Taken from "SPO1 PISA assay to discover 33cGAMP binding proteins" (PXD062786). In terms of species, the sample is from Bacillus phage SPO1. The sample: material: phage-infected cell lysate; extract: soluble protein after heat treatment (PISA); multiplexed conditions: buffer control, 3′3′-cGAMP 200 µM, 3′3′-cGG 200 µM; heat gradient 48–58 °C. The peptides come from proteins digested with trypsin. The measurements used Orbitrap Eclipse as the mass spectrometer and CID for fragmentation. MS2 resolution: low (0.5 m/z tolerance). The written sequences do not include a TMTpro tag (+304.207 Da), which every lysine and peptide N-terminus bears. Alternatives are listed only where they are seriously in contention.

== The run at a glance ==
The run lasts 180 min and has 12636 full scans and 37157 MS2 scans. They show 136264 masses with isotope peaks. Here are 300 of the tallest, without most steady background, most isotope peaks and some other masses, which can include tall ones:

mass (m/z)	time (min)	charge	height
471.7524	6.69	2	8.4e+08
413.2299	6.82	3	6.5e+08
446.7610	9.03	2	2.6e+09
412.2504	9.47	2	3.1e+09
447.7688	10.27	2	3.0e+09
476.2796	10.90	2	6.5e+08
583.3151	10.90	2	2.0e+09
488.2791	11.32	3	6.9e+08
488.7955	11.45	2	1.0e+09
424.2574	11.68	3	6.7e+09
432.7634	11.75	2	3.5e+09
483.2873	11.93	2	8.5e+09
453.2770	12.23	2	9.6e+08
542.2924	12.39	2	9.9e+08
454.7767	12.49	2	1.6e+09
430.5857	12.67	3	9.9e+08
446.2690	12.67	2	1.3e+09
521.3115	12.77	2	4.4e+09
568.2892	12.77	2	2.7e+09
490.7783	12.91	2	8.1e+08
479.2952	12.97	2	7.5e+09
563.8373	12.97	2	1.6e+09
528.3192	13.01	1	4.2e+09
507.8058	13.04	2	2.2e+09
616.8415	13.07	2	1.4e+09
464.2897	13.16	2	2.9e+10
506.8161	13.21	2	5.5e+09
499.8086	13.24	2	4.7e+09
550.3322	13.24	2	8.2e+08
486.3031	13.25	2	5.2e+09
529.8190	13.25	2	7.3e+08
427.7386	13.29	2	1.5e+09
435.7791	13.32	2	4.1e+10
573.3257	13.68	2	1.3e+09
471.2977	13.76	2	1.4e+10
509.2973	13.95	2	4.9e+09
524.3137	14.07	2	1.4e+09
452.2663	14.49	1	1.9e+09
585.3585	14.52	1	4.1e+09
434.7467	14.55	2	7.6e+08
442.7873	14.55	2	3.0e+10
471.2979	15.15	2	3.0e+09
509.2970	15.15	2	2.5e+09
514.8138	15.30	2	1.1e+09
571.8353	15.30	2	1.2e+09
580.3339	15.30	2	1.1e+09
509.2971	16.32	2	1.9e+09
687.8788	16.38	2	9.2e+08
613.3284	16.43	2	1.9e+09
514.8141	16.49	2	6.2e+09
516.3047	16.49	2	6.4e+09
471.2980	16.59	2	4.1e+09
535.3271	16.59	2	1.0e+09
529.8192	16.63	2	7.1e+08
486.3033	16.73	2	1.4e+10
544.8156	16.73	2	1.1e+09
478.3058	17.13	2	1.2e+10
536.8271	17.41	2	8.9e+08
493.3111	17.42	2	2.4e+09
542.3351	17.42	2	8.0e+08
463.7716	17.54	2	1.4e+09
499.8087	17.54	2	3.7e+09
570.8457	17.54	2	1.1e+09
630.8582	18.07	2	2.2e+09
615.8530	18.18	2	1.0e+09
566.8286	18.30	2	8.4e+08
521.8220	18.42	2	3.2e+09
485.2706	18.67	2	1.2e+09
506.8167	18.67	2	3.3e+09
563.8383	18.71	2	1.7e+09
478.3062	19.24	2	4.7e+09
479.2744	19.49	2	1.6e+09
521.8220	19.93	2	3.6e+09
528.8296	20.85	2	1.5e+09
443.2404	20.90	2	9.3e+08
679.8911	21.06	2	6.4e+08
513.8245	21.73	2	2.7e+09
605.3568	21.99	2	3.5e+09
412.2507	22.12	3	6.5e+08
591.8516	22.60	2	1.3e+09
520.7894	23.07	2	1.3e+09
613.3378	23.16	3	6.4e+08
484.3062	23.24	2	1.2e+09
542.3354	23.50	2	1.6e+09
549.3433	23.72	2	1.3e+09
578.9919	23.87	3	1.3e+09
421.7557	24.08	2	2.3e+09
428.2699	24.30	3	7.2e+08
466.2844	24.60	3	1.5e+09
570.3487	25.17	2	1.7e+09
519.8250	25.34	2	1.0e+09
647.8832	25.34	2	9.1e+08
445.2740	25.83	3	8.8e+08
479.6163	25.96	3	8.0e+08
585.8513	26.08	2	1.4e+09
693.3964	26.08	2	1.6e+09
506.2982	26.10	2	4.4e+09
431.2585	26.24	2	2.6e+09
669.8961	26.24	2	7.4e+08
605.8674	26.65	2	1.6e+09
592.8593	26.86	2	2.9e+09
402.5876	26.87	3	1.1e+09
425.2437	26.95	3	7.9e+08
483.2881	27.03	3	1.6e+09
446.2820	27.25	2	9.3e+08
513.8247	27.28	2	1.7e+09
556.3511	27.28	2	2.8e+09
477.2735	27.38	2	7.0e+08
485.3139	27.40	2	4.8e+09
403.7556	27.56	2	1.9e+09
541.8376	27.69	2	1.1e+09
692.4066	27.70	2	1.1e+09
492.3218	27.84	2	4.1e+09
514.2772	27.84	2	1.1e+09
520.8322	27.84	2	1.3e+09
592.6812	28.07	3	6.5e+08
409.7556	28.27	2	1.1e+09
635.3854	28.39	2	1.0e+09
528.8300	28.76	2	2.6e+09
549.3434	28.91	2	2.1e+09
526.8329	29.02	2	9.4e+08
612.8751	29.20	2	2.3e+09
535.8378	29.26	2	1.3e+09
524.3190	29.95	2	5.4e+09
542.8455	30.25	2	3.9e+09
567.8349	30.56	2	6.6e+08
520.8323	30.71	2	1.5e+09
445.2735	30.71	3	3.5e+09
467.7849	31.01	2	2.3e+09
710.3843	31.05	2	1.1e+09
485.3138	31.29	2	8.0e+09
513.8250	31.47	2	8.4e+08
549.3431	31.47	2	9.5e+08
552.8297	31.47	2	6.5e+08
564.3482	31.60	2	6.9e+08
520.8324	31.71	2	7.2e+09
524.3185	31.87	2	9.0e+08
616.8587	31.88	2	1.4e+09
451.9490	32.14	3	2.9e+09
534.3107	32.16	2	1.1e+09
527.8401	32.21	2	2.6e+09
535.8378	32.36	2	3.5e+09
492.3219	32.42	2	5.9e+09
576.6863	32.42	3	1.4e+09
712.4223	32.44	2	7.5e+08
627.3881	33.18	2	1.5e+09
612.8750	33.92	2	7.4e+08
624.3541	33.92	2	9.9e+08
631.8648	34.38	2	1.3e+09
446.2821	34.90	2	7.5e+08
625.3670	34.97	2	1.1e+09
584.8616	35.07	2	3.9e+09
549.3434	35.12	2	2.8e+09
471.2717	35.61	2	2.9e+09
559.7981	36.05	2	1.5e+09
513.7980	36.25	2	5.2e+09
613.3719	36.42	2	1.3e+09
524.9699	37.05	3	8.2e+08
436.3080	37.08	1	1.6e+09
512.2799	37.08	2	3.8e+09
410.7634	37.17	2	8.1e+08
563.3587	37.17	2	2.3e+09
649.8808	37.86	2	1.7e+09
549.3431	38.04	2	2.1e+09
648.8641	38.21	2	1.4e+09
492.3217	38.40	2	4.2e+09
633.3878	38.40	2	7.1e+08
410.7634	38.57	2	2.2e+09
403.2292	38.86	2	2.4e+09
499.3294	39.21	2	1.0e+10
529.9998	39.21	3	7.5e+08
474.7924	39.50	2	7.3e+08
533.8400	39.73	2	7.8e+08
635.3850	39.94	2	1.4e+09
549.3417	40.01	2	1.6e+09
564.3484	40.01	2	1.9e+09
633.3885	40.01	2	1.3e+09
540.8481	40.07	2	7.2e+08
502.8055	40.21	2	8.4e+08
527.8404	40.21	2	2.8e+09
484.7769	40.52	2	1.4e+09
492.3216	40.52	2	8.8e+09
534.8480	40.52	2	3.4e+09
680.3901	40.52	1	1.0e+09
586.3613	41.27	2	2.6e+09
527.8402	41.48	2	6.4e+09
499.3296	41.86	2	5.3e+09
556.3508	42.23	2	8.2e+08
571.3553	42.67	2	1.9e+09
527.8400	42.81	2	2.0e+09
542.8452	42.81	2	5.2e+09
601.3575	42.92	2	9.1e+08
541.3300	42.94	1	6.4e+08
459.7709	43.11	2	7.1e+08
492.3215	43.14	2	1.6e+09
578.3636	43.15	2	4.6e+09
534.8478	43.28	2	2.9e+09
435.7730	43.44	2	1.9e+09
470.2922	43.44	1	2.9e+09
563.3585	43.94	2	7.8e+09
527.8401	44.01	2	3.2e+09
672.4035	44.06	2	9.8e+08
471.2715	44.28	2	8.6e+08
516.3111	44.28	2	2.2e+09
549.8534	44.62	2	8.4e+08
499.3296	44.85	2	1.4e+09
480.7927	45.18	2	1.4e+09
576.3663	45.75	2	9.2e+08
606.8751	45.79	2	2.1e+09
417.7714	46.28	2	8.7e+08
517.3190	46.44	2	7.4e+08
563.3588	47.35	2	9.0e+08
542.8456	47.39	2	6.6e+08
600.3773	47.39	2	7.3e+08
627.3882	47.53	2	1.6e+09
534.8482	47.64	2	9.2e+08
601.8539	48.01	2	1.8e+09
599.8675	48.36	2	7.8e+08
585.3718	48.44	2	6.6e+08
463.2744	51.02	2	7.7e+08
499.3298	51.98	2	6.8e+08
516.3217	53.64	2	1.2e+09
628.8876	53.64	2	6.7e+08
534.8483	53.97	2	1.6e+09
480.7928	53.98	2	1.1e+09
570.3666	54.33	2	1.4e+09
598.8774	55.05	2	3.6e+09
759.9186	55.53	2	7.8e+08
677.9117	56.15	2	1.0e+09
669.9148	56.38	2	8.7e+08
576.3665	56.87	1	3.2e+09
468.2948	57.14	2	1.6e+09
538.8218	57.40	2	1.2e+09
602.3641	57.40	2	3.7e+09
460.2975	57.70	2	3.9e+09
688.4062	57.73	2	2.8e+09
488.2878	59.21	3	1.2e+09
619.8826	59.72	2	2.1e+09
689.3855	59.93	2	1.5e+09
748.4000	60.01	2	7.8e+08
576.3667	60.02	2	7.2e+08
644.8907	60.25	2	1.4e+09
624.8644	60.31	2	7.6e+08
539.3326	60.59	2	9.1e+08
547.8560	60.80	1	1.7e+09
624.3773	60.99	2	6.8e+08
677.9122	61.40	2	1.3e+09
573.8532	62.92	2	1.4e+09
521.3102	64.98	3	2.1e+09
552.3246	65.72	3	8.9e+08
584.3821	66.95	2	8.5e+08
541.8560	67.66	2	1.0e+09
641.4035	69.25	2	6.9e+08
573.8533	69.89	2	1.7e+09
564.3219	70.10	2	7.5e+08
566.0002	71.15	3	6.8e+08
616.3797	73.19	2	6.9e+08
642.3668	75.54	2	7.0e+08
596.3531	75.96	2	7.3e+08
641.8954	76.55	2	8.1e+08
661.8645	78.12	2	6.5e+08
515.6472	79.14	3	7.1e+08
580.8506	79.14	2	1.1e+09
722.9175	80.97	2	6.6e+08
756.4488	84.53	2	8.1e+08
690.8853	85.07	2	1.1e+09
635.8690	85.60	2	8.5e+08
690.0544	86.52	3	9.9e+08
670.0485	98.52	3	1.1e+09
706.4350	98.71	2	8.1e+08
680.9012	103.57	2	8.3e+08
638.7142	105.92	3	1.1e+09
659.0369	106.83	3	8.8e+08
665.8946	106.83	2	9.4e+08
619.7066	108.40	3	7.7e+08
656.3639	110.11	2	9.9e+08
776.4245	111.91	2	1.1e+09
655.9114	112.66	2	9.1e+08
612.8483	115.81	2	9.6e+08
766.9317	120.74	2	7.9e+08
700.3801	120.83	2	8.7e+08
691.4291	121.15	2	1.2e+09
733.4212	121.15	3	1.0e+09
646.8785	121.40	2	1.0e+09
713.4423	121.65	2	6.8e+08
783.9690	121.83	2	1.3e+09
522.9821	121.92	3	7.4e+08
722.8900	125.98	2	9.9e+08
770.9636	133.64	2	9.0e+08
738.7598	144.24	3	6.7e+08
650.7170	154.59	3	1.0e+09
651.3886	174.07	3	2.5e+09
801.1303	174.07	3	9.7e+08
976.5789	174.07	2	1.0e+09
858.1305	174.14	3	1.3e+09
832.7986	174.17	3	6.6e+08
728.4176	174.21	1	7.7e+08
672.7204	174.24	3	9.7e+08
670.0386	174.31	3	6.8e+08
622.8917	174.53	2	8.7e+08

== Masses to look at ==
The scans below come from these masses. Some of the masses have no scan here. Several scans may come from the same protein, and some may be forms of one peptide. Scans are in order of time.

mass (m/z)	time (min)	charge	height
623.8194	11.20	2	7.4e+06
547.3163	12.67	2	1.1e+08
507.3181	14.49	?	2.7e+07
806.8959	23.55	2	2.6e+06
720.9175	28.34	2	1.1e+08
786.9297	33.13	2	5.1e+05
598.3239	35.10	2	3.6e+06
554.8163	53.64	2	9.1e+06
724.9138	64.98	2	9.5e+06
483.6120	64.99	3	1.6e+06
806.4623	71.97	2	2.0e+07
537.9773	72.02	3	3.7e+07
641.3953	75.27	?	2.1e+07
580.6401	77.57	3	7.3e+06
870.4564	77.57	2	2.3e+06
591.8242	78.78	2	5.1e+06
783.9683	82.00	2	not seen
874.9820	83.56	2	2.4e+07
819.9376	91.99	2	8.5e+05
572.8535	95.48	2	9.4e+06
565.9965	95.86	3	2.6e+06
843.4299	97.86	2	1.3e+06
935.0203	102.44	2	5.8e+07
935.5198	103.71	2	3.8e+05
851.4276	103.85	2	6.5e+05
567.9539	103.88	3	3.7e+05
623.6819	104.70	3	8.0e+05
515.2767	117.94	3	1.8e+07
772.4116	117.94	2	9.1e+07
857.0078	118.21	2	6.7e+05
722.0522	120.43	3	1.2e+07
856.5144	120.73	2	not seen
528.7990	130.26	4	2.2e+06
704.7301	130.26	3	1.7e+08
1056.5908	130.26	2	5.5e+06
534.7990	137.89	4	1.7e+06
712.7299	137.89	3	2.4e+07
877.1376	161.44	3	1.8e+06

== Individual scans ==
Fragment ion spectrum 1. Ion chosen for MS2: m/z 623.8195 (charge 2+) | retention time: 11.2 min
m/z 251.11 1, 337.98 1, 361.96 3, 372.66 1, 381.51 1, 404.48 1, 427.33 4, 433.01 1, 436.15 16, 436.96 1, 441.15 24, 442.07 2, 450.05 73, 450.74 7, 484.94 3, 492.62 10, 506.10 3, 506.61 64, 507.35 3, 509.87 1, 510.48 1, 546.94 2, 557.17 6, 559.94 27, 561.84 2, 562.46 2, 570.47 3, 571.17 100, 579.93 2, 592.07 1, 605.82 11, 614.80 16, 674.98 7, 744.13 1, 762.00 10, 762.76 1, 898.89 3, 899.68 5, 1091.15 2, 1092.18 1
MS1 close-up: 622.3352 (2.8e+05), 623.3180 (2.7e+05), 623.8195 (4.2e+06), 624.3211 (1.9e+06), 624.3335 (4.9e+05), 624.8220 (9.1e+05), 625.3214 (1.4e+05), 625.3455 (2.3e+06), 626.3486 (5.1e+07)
Top candidate: QNQSHIES
P(correct): 99%
Annotated peaks: y4 at 484.94; b2 at 546.94; b3 at 674.98; b4 at 762.00; b5++ at 450.05; b6++ at 506.61; b7++ at 571.17; b5-H2O++ at 441.15; precursor-H2O++ at 614.80

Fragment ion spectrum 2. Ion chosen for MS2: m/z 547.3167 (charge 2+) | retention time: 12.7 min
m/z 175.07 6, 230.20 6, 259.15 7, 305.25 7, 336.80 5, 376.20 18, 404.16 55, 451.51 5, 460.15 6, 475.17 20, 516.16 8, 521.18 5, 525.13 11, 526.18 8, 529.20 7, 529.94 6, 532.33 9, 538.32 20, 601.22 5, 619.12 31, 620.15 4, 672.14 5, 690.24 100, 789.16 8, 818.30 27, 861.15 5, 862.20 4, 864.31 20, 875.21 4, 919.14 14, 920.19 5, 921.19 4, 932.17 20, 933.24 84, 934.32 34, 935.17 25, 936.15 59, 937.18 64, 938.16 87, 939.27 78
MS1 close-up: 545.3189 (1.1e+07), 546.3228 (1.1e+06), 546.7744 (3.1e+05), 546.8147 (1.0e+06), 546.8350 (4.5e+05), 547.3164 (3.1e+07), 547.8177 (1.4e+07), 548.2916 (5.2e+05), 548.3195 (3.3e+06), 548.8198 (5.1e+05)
Top candidate: VAGSAQTR
P(correct): 99%
Annotated peaks: y1 at 175.07; y6 at 619.12; y7 at 690.24; b3 at 532.33; b6 at 818.30; a1 at 376.20; b1 or y3 at 404.16; y4 or b2 at 475.17; precursor-H2O++ at 538.32; y6 isotope at 620.15

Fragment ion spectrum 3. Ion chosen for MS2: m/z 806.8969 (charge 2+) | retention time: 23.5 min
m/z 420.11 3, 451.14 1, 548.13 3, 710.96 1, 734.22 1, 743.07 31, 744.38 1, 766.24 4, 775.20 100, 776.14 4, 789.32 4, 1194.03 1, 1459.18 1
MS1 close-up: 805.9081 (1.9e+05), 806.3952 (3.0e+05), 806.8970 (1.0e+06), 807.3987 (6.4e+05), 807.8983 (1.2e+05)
Top candidate: DM(+15.99)MM(+31.99)ETAK
P(correct): 15%
Lower-ranked matches: DMM(+15.99)M(+31.99)ETAK - 15%; DM(+15.99)M(+31.99)METAK - 10%
Positional isomers that this scan does not fully resolve.
Annotated peaks for the leading candidate: y1 at 451.14; b1 at 420.11

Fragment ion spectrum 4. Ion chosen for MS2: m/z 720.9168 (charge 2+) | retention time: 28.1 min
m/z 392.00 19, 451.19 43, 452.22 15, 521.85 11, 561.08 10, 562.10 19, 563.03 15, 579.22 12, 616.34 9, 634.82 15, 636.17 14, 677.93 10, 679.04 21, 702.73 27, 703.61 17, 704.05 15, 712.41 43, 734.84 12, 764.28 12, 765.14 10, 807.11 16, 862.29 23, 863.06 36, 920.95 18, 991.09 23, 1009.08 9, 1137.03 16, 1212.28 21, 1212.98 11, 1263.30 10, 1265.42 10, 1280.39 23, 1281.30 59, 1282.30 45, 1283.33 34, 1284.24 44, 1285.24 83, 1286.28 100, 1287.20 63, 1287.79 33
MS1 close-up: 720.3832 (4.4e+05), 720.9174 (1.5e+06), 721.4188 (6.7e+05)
Top candidate: SENGAVQK
P(correct): 45%
Annotated peaks: y1 at 451.19; y2 at 579.22; b1 at 392.00; b6 at 862.29; y1 isotope at 452.22

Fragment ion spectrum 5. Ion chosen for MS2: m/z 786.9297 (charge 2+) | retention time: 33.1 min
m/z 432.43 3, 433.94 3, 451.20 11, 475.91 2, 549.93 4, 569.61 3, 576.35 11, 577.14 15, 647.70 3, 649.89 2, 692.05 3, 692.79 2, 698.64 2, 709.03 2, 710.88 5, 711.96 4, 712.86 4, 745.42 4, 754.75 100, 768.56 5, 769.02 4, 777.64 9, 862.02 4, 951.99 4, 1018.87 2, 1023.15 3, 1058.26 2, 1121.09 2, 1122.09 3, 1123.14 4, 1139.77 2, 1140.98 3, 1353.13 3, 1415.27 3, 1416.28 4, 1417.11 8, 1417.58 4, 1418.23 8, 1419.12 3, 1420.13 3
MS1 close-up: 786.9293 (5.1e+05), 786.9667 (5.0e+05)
Top candidate: EQM(+15.99)GDAAVK
P(correct): 90%
Annotated peaks: y1 at 451.20; y2 at 549.93; y6++ at 432.43; b3 at 709.03; b6 at 951.99; b7 at 1023.15; b8 at 1122.09; precursor-H2O++ at 777.64

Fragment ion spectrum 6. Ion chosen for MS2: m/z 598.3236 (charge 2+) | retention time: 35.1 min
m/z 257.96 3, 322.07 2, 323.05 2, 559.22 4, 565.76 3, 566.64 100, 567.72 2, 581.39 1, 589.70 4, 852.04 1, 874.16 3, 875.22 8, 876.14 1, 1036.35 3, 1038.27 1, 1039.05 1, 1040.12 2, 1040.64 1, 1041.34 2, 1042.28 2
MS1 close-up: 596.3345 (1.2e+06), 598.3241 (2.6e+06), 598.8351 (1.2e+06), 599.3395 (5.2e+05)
Top candidate: unknown

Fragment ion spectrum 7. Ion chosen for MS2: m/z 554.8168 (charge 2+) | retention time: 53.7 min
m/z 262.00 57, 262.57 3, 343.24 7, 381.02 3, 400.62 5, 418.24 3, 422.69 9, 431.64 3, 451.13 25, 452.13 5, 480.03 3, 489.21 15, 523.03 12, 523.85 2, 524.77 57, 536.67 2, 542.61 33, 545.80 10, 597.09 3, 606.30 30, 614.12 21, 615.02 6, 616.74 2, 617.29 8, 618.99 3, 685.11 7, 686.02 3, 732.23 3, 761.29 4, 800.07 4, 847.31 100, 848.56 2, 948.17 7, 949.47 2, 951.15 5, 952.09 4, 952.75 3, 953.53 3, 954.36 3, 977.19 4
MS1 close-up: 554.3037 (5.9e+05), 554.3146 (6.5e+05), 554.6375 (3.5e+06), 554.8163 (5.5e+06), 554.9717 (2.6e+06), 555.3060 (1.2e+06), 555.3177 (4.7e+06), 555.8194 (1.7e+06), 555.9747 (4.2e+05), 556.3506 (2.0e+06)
Top candidate: unidentified

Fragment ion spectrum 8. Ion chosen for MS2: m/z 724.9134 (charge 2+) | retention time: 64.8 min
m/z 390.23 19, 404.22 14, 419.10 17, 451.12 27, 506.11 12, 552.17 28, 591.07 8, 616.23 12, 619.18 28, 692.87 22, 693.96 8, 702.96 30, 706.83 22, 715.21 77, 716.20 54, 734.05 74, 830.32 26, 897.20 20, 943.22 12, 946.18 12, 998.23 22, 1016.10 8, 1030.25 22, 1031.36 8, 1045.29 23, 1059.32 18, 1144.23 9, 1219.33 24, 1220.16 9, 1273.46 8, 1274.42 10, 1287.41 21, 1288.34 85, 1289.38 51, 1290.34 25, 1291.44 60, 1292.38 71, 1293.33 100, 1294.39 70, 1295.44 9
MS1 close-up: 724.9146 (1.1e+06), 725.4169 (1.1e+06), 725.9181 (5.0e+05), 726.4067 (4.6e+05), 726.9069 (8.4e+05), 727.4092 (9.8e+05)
Top candidate: NSLDYTK
P(correct): 99%
Annotated peaks: y1 at 451.12; y2 at 552.17; y3 at 715.21; y4 at 830.32; y5 at 943.22; y6 at 1030.25; b1 at 419.10; b2 at 506.11; b3 at 619.18; b4 at 734.05; b5 at 897.20; b6 at 998.23; a3 at 591.07; y6 isotope at 1031.36

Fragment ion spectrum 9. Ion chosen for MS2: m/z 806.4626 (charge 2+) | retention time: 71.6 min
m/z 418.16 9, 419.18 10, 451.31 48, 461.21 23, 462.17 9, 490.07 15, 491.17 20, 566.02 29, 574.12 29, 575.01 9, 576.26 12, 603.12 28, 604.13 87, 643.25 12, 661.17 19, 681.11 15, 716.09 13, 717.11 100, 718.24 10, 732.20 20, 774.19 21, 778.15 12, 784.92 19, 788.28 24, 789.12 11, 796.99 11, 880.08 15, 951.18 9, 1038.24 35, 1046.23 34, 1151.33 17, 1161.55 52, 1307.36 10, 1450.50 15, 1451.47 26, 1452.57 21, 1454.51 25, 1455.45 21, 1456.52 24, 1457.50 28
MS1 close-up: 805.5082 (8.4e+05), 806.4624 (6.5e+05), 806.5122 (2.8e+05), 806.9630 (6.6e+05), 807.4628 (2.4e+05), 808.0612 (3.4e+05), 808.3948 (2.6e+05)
Top candidate: GVISAAQDDK
P(correct): 99%
Annotated peaks: y1 at 451.31; y2 at 566.02; y3 at 681.11; y5 at 880.08; y6 at 951.18; y7 at 1038.24; y8 at 1151.33; y8++ at 576.26; b2 at 461.21; b3 at 574.12; b4 at 661.17; b5 at 732.20; b8 at 1046.23; b9 at 1161.55; b4-H2O at 643.25; b2 isotope at 462.17; b3 isotope at 575.01

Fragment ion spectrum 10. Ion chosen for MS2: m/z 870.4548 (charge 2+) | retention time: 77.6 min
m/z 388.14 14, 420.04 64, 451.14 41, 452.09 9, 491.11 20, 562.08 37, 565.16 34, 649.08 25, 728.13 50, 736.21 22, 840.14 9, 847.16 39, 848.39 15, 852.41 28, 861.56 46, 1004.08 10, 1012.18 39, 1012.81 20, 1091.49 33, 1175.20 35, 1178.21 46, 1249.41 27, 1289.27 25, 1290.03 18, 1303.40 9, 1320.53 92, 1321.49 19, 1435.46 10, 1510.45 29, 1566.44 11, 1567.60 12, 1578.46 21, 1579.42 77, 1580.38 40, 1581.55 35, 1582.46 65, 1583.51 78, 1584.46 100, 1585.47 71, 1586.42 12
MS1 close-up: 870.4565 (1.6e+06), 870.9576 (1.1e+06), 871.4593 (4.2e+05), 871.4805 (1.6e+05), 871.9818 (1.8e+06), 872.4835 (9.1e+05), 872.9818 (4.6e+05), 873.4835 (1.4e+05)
Top candidate: DAASSEFYNK
P(correct): 99%
Annotated peaks: y1 at 451.14; y2 at 565.16; y3 at 728.13; y5 at 1004.08; y6 at 1091.49; y7 at 1178.21; y8 at 1249.41; y9 at 1320.53; b1 at 420.04; b2 at 491.11; b3 at 562.08; b4 at 649.08; b5 at 736.21; b7 at 1012.18; b8 at 1175.20; b9 at 1289.27; y9-NH3 at 1303.40; b6-H2O at 847.16; precursor-H2O++ at 861.56; y1 isotope at 452.09; y9 isotope at 1321.49

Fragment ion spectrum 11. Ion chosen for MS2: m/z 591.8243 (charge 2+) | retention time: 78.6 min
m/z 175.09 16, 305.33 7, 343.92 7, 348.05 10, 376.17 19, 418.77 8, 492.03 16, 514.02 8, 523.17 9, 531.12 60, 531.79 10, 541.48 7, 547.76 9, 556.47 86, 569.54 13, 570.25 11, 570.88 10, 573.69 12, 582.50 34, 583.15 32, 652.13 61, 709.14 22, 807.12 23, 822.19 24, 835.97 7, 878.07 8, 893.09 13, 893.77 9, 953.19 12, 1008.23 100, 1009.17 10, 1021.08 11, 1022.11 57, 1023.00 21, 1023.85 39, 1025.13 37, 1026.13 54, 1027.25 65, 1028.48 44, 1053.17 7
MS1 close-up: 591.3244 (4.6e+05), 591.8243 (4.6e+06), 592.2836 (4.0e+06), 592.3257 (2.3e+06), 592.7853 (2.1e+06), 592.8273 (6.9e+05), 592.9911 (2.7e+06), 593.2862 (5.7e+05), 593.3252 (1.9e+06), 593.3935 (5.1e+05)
Top candidate: AFEGLADR
P(correct): 99%
Annotated peaks: y1 at 175.09; y5 at 531.12; y7 at 807.12; b1 at 376.17; b2 at 523.17; b3 at 652.13; b4 at 709.14; b5 at 822.19; b6 at 893.09; b7 at 1008.23; y3-NH3 at 343.92; y5-NH3 at 514.02; a1 at 348.05; precursor-H2O++ at 582.50; b7 isotope at 1009.17

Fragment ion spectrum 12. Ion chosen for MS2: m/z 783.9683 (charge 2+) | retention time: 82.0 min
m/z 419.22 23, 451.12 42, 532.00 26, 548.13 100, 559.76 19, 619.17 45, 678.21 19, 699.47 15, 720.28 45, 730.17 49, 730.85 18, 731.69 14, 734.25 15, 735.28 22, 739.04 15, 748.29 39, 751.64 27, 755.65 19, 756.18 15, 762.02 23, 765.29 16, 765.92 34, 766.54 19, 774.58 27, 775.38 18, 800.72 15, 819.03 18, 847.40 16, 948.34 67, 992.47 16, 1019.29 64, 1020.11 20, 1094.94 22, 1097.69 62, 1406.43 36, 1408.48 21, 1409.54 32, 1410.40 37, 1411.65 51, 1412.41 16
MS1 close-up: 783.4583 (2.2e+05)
Top candidate: NLSTVEAPK
P(correct): 99%
Annotated peaks: y1 at 451.12; y2 at 548.13; y4 at 748.29; y5 at 847.40; y6 at 948.34; b1 at 419.22; b4 at 720.28; b7 at 1019.29; b3 or y3 at 619.17; precursor-H2O++ at 774.58; b7 isotope at 1020.11

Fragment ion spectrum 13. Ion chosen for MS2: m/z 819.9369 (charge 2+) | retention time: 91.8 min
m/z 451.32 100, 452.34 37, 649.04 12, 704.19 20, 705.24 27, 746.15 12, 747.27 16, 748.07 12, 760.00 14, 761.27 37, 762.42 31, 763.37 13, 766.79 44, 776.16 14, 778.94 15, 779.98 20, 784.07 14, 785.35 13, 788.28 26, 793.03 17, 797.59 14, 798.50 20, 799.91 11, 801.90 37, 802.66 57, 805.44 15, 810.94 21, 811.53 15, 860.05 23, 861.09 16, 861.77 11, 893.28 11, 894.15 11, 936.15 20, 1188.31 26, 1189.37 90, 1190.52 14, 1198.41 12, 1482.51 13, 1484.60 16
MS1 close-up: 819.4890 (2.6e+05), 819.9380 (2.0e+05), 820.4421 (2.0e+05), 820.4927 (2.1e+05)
Top candidate: unknown

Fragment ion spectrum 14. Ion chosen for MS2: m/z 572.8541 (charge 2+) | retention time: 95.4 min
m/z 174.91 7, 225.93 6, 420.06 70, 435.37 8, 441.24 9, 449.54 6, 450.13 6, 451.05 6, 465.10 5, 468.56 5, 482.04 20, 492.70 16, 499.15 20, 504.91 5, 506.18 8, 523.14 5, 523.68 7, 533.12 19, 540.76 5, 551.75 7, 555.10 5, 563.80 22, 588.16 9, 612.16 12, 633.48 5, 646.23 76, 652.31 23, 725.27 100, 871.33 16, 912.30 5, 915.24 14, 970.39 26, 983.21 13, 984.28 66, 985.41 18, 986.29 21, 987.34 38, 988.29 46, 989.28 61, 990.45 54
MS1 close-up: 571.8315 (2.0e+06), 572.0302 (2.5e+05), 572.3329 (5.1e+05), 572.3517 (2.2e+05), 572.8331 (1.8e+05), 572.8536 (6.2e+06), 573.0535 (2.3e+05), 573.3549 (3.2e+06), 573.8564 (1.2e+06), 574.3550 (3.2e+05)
Top candidate: DILPQVR
P(correct): 98%
Annotated peaks: y1 at 174.91; y4 at 499.15; y5 at 612.16; y6 at 725.27; b1 at 420.06; b2 at 533.12; b3 at 646.23; b5 at 871.33; b6 at 970.39; y4-NH3 at 482.04; precursor-H2O++ at 563.80

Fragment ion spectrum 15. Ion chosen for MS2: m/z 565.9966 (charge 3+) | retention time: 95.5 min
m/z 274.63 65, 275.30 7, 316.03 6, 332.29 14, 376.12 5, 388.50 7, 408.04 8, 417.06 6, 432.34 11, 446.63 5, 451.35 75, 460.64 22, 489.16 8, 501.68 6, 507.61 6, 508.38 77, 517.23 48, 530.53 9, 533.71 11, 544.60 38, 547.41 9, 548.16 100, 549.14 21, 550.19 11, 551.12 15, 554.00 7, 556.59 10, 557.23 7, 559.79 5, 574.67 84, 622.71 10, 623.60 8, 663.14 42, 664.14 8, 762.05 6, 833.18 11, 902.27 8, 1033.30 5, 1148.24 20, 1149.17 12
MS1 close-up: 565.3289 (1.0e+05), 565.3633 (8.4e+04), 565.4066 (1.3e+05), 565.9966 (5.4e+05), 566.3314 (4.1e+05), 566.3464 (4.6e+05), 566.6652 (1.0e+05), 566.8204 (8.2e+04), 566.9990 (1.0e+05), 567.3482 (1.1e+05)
Top candidate: no reliable match

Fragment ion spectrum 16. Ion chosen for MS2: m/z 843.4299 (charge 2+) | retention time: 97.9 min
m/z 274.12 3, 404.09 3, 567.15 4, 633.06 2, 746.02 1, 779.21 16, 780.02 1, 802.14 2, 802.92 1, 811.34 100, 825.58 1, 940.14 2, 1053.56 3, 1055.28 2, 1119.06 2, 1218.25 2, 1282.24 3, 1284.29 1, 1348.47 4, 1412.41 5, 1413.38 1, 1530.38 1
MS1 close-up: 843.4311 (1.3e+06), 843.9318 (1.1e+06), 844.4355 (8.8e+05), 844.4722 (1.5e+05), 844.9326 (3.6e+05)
Top candidate: VYPM(+15.99)EIPM(+15.99)DVR
P(correct): 99%
Annotated peaks: y2 at 274.12; y9 at 1119.06; y10 at 1282.24; b1 at 404.09; b2 at 567.15; b4 at 811.34; b6 at 1053.56; b9 at 1412.41; b9 isotope at 1413.38

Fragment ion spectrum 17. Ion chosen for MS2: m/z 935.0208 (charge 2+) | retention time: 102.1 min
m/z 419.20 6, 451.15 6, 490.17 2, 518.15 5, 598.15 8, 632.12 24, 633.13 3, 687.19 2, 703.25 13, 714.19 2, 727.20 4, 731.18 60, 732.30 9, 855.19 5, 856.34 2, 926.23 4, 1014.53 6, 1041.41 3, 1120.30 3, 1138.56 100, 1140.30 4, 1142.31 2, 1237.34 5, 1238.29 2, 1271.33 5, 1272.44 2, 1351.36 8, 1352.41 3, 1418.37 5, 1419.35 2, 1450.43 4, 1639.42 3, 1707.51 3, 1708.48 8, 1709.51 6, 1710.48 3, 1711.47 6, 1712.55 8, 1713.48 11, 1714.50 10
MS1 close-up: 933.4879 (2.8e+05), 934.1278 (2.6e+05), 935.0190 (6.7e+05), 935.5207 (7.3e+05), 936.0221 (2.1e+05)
Top candidate: NVNVPGEQEFK
P(correct): 99%
Annotated peaks: y1 at 451.15; y2 at 598.15; y3 at 727.20; y4 at 855.19; y6 at 1041.41; y7 at 1138.56; y8 at 1237.34; y9 at 1351.36; y10 at 1450.43; b1 at 419.20; b2 at 518.15; b3 at 632.12; b4 at 731.18; b7 at 1014.53; b8 at 1142.31; b9 at 1271.33; b10 at 1418.37; y7-H2O at 1120.30; b4-NH3 at 714.19; a2 at 490.17; a4 at 703.25; b3 isotope at 633.13; b4 isotope at 732.30; y4 isotope at 856.34; y8 isotope at 1238.29; b9 isotope at 1272.44; y9 isotope at 1352.41; b10 isotope at 1419.35

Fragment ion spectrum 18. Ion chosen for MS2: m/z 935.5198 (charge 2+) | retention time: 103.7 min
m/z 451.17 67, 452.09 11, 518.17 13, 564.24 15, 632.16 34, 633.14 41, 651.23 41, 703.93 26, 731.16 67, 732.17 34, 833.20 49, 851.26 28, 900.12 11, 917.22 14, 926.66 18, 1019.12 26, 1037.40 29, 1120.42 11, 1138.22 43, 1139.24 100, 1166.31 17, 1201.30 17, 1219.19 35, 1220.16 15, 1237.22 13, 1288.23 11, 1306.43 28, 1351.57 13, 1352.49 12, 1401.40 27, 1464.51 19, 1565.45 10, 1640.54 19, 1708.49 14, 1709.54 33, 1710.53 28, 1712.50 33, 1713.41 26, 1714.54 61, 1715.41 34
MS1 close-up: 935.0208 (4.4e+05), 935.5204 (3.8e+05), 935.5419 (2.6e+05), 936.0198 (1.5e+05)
Top candidate: NVNVPGEQEFK picked at isotope +1
P(correct): 30%
Annotated peaks: y1 at 451.17; y7 at 1138.22; y8 at 1237.22; y9 at 1351.57; b2 at 518.17; b3 at 632.16; b4 at 731.16; y7-H2O at 1120.42; b10-NH3 at 1401.40; precursor-NH3++ at 926.66; y1 isotope at 452.09; b4 isotope at 732.17; y9 isotope at 1352.49

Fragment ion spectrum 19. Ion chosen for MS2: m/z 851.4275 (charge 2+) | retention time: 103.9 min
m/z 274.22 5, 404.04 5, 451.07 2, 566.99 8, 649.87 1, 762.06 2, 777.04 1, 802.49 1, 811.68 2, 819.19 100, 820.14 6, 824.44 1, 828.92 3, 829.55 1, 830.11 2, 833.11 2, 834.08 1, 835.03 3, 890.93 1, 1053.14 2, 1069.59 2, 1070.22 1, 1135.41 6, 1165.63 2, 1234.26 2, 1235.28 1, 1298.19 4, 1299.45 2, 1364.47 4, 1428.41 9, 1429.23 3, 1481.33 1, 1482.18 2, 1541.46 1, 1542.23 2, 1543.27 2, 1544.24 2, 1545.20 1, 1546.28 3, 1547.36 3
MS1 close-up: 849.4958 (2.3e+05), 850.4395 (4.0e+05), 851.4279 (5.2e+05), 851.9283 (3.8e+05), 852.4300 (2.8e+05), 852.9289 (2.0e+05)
Against scan 16, this peptide measures about 16.00 Da heavier. Recurring here: that scan's b1, b2 and y2. Moved by the same mass: scan 16's b9 to 1428.41, y9 to 1135.41, y10 to 1298.19.
Top candidate: VYPM(+15.99)EIPM(+31.99)DVR
P(correct): 85%
Annotated peaks: y2 at 274.22; y9 at 1135.41; y10 at 1298.19; b1 at 404.04; b2 at 566.99; b9 at 1428.41; b9 isotope at 1429.23

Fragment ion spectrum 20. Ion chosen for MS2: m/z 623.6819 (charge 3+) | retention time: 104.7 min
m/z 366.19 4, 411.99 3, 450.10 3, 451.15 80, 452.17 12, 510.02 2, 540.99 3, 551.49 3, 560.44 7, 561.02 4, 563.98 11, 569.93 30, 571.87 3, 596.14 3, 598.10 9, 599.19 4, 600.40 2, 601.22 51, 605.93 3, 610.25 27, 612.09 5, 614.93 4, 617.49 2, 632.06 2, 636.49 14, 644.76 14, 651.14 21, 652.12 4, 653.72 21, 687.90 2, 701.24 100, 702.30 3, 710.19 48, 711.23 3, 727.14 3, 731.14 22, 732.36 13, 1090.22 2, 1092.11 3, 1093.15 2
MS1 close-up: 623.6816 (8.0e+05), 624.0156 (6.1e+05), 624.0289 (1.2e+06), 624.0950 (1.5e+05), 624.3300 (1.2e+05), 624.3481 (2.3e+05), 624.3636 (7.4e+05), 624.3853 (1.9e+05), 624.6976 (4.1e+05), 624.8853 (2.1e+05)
The same neutral mass as scan 17, at another charge, but 3 min later. Recurring here: that scan's b3, b4, y1, y2 and y3.
Top candidate: NVNVPGEQEFK
P(correct): 98%
Annotated peaks: y1 at 451.15; y2 at 598.10; y3 at 727.14; y7++ at 569.93; b3 at 632.06; b4 at 731.14; b8++ at 571.87; b9++ at 636.49; y8-H2O++ at 610.25; b10-H2O++ or b10-NH3++ at 701.24; b10++ or y3-NH3 at 710.19; y1 isotope at 452.17; y2 isotope at 599.19

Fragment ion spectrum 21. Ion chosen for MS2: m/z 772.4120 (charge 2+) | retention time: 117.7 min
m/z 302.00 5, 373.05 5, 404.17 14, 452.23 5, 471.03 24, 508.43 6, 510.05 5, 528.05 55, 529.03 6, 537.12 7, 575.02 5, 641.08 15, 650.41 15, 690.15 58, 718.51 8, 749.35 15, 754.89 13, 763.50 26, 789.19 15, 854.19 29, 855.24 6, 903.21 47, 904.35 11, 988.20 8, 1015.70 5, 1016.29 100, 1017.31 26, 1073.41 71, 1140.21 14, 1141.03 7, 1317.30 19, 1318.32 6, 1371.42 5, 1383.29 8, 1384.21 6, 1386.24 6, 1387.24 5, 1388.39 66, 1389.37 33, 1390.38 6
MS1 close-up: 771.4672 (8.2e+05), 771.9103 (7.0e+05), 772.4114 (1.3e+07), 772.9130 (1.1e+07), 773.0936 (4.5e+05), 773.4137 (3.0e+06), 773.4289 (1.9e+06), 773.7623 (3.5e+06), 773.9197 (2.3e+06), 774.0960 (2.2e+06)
Top candidate: VGNDVNIGPFAH
P(correct): 99%
Annotated peaks: y4 at 471.03; y5 at 528.05; y6 at 641.08; y8 at 854.19; y11 at 1140.21; b1 at 404.17; b3 at 575.02; b4 at 690.15; b5 at 789.19; b6 at 903.21; b7 at 1016.29; b8 at 1073.41; b10 at 1317.30; b11 at 1388.39; y5-H2O at 510.05; b11-NH3 at 1371.42; precursor-H2O++ at 763.50; y5 isotope at 529.03; y8 isotope at 855.24; b6 isotope at 904.35; b7 isotope at 1017.31; y11 isotope at 1141.03; b10 isotope at 1318.32; b11 isotope at 1389.37

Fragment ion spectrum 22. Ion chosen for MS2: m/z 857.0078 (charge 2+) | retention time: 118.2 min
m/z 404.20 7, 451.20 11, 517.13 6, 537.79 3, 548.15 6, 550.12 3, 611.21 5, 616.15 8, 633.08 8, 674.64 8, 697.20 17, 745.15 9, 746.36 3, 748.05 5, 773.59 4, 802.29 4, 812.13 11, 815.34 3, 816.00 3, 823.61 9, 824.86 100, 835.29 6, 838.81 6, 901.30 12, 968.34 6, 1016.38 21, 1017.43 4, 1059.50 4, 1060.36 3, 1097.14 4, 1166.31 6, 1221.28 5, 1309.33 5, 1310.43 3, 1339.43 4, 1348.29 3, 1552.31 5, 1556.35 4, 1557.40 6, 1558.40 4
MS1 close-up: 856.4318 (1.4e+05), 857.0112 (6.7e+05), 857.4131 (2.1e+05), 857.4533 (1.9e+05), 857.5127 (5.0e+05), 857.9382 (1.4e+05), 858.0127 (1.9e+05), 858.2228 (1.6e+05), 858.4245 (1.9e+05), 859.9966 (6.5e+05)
Top candidate: VLVEGVN(+0.98)M(+15.99)VK
P(correct): 99%
Annotated peaks: y1 at 451.20; y2 at 550.12; y3 at 697.20; y4 at 812.13; y6 at 968.34; y9 at 1309.33; b1 at 404.20; b2 at 517.13; b3 at 616.15; b4 at 745.15; b5 at 802.29; b6 at 901.30; b7 at 1016.38; b7 isotope at 1017.43; y9 isotope at 1310.43

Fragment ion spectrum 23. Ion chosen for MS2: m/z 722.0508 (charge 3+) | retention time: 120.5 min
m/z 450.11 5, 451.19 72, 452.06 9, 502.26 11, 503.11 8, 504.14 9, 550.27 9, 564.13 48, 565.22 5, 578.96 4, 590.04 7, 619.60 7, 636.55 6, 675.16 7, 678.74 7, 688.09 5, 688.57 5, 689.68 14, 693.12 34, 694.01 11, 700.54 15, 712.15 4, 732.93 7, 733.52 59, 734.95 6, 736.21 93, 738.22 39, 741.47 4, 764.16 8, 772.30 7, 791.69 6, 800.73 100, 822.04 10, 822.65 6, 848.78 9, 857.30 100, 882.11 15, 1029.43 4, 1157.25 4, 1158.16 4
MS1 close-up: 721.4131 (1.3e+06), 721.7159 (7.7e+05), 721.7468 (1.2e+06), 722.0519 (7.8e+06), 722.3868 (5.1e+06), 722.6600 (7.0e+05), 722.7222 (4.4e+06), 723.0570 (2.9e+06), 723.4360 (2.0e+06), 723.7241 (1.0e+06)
Top candidate: TM(+15.99)LSEFQDQAELK
P(correct): 99%
Annotated peaks: y1 at 451.19; y2 at 564.13; y3 at 693.12; y4 at 764.16; y6++ at 504.14; b5 at 882.11; b6 at 1029.43; b7 at 1157.25; b7++ at 578.96; b8++ at 636.55; b9++ at 700.54; b10++ at 736.21; b11++ at 800.73; b12++ at 857.30; y3-H2O at 675.16; b11-H2O++ at 791.69; b12-H2O++ or b12-NH3++ at 848.78; y1 isotope at 452.06; y2 isotope at 565.22; y3 isotope at 694.01

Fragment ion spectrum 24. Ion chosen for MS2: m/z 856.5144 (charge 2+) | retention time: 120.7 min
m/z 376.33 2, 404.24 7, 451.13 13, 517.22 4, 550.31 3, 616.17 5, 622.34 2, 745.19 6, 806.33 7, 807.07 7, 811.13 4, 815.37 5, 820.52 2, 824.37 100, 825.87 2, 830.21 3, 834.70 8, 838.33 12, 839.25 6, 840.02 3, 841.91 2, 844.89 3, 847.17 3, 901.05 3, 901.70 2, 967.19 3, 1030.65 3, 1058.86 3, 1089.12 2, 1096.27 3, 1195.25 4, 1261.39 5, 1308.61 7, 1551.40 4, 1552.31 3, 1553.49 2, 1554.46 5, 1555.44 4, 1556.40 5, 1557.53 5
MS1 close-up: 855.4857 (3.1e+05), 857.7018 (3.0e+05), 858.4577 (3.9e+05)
Compared with scan 22, this peptide measures about 0.99 Da lighter. Shared peaks include scan 22's b2, b3, b4, y1 and y2.
Top candidate: VLVEGVNM(+15.99)VK
P(correct): 99%
Annotated peaks: y1 at 451.13; y2 at 550.31; y4 at 811.13; y6 at 967.19; y7 at 1096.27; y9 at 1308.61; b2 at 517.22; b3 at 616.17; b4 at 745.19; b9 at 1261.39

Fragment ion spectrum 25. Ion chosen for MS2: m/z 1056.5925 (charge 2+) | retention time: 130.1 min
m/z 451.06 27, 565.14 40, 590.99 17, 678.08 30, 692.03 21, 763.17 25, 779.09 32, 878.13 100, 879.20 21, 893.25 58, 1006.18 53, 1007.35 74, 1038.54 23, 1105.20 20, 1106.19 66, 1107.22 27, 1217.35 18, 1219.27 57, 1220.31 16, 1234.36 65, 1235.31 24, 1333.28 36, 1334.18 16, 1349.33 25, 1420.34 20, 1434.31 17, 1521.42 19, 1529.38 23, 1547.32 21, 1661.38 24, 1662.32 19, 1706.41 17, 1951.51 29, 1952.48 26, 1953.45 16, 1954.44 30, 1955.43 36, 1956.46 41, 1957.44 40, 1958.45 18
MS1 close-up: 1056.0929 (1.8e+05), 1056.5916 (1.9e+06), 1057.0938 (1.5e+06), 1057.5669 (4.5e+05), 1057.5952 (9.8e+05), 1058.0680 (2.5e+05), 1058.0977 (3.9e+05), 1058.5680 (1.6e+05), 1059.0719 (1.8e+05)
Top candidate: TGQTADEVLNTLNK
P(correct): 99%
Annotated peaks: y1 at 451.06; y2 at 565.14; y3 at 678.08; y4 at 779.09; y5 at 893.25; y6 at 1006.18; y7 at 1105.20; y8 at 1234.36; y9 at 1349.33; y10 at 1420.34; y11 at 1521.42; b3 at 590.99; b4 at 692.03; b5 at 763.17; b6 at 878.13; b7 at 1007.35; b8 at 1106.19; b9 at 1219.27; b10 at 1333.28; b11 at 1434.31; b13 at 1661.38; y8-NH3 at 1217.35; b12-H2O at 1529.38; b6 isotope at 879.20; b8 isotope at 1107.22; b9 isotope at 1220.31; y8 isotope at 1235.31; b10 isotope at 1334.18; b13 isotope at 1662.32

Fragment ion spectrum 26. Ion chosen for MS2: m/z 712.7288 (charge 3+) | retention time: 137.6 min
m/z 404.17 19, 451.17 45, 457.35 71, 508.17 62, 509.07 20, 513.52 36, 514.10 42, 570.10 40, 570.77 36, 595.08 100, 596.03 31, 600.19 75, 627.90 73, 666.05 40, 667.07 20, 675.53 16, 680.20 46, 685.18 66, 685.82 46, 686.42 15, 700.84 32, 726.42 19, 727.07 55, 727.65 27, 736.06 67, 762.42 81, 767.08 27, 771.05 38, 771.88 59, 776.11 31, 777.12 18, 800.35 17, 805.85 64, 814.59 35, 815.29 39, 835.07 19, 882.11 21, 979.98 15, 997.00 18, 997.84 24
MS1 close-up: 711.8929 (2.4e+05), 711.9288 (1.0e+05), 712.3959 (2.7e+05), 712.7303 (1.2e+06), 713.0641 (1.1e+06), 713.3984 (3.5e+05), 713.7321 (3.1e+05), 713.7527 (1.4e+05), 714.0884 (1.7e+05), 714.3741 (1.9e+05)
Top candidate: ETLQHLLDDTASGK
P(correct): 99%
Annotated peaks: y1 at 451.17; y2 at 508.17; y3 at 595.08; y4 at 666.05; y5 at 767.08; y6 at 882.11; b4 at 776.11; b6++ at 513.52; b7++ at 570.10; b8++ at 627.90; b9++ at 685.18; b11++ at 771.05; b12++ at 815.29; y2 isotope at 509.07; y3 isotope at 596.03; y4 isotope at 667.07; b4 isotope at 777.12

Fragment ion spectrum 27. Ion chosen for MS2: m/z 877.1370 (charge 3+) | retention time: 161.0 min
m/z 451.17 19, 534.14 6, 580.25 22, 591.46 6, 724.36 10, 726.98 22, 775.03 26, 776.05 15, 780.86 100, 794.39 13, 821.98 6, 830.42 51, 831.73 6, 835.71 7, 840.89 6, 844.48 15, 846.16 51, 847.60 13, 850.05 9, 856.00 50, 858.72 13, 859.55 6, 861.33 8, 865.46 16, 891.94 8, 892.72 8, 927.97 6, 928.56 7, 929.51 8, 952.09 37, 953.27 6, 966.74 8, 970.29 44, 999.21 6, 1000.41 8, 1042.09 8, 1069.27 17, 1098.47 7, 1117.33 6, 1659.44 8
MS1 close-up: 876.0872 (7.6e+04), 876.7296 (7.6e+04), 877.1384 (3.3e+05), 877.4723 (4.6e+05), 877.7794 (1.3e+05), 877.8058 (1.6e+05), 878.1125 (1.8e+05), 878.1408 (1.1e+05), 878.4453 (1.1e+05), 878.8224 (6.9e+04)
Top candidate: EDLIAPVQYNLVNEM(+15.99)EK
P(correct): 99%
Annotated peaks: y1 at 451.17; y2 at 580.25; y3 at 726.98; y4 at 856.00; y5 at 970.29; y6 at 1069.27; y7++ at 591.46; y10++ at 794.39; y13++ at 927.97; y16++ at 1098.47; b4 at 775.03; b5 at 846.16; b10++ at 724.36; b11++ at 780.86; b12 at 1659.44; b12++ at 830.42; b14++ at 952.09; b4 isotope at 776.05

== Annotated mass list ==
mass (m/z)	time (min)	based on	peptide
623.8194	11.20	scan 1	QNQSHIES
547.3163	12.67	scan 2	VAGSAQTR
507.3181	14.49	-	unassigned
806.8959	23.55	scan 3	DM(+15.99)MM(+31.99)ETAK (only a guess)
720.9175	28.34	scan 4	SENGAVQK (only a guess)
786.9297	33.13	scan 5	EQM(+15.99)GDAAVK
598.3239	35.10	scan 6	unassigned
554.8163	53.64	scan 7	unassigned
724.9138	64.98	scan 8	NSLDYTK
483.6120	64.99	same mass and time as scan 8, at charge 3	NSLDYTK
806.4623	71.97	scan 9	GVISAAQDDK
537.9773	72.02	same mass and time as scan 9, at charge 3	GVISAAQDDK
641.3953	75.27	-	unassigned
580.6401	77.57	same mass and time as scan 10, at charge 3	DAASSEFYNK
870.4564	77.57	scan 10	DAASSEFYNK
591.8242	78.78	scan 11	AFEGLADR
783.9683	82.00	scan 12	NLSTVEAPK
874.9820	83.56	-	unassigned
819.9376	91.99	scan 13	unassigned
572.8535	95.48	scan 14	DILPQVR
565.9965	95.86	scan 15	unassigned
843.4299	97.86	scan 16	VYPM(+15.99)EIPM(+15.99)DVR
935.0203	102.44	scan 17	NVNVPGEQEFK
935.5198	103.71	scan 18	NVNVPGEQEFK picked at isotope +1 (only a guess)
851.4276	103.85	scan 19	VYPM(+15.99)EIPM(+31.99)DVR
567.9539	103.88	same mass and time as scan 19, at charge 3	VYPM(+15.99)EIPM(+31.99)DVR
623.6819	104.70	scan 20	NVNVPGEQEFK
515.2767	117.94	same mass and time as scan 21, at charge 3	VGNDVNIGPFAH
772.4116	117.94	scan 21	VGNDVNIGPFAH
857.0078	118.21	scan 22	VLVEGVN(+0.98)M(+15.99)VK
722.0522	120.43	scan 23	TM(+15.99)LSEFQDQAELK
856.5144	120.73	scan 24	VLVEGVNM(+15.99)VK
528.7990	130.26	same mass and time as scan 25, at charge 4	TGQTADEVLNTLNK
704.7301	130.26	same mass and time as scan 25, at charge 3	TGQTADEVLNTLNK
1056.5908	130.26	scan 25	TGQTADEVLNTLNK
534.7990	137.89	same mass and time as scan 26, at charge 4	ETLQHLLDDTASGK
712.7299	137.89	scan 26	ETLQHLLDDTASGK
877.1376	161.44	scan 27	EDLIAPVQYNLVNEM(+15.99)EK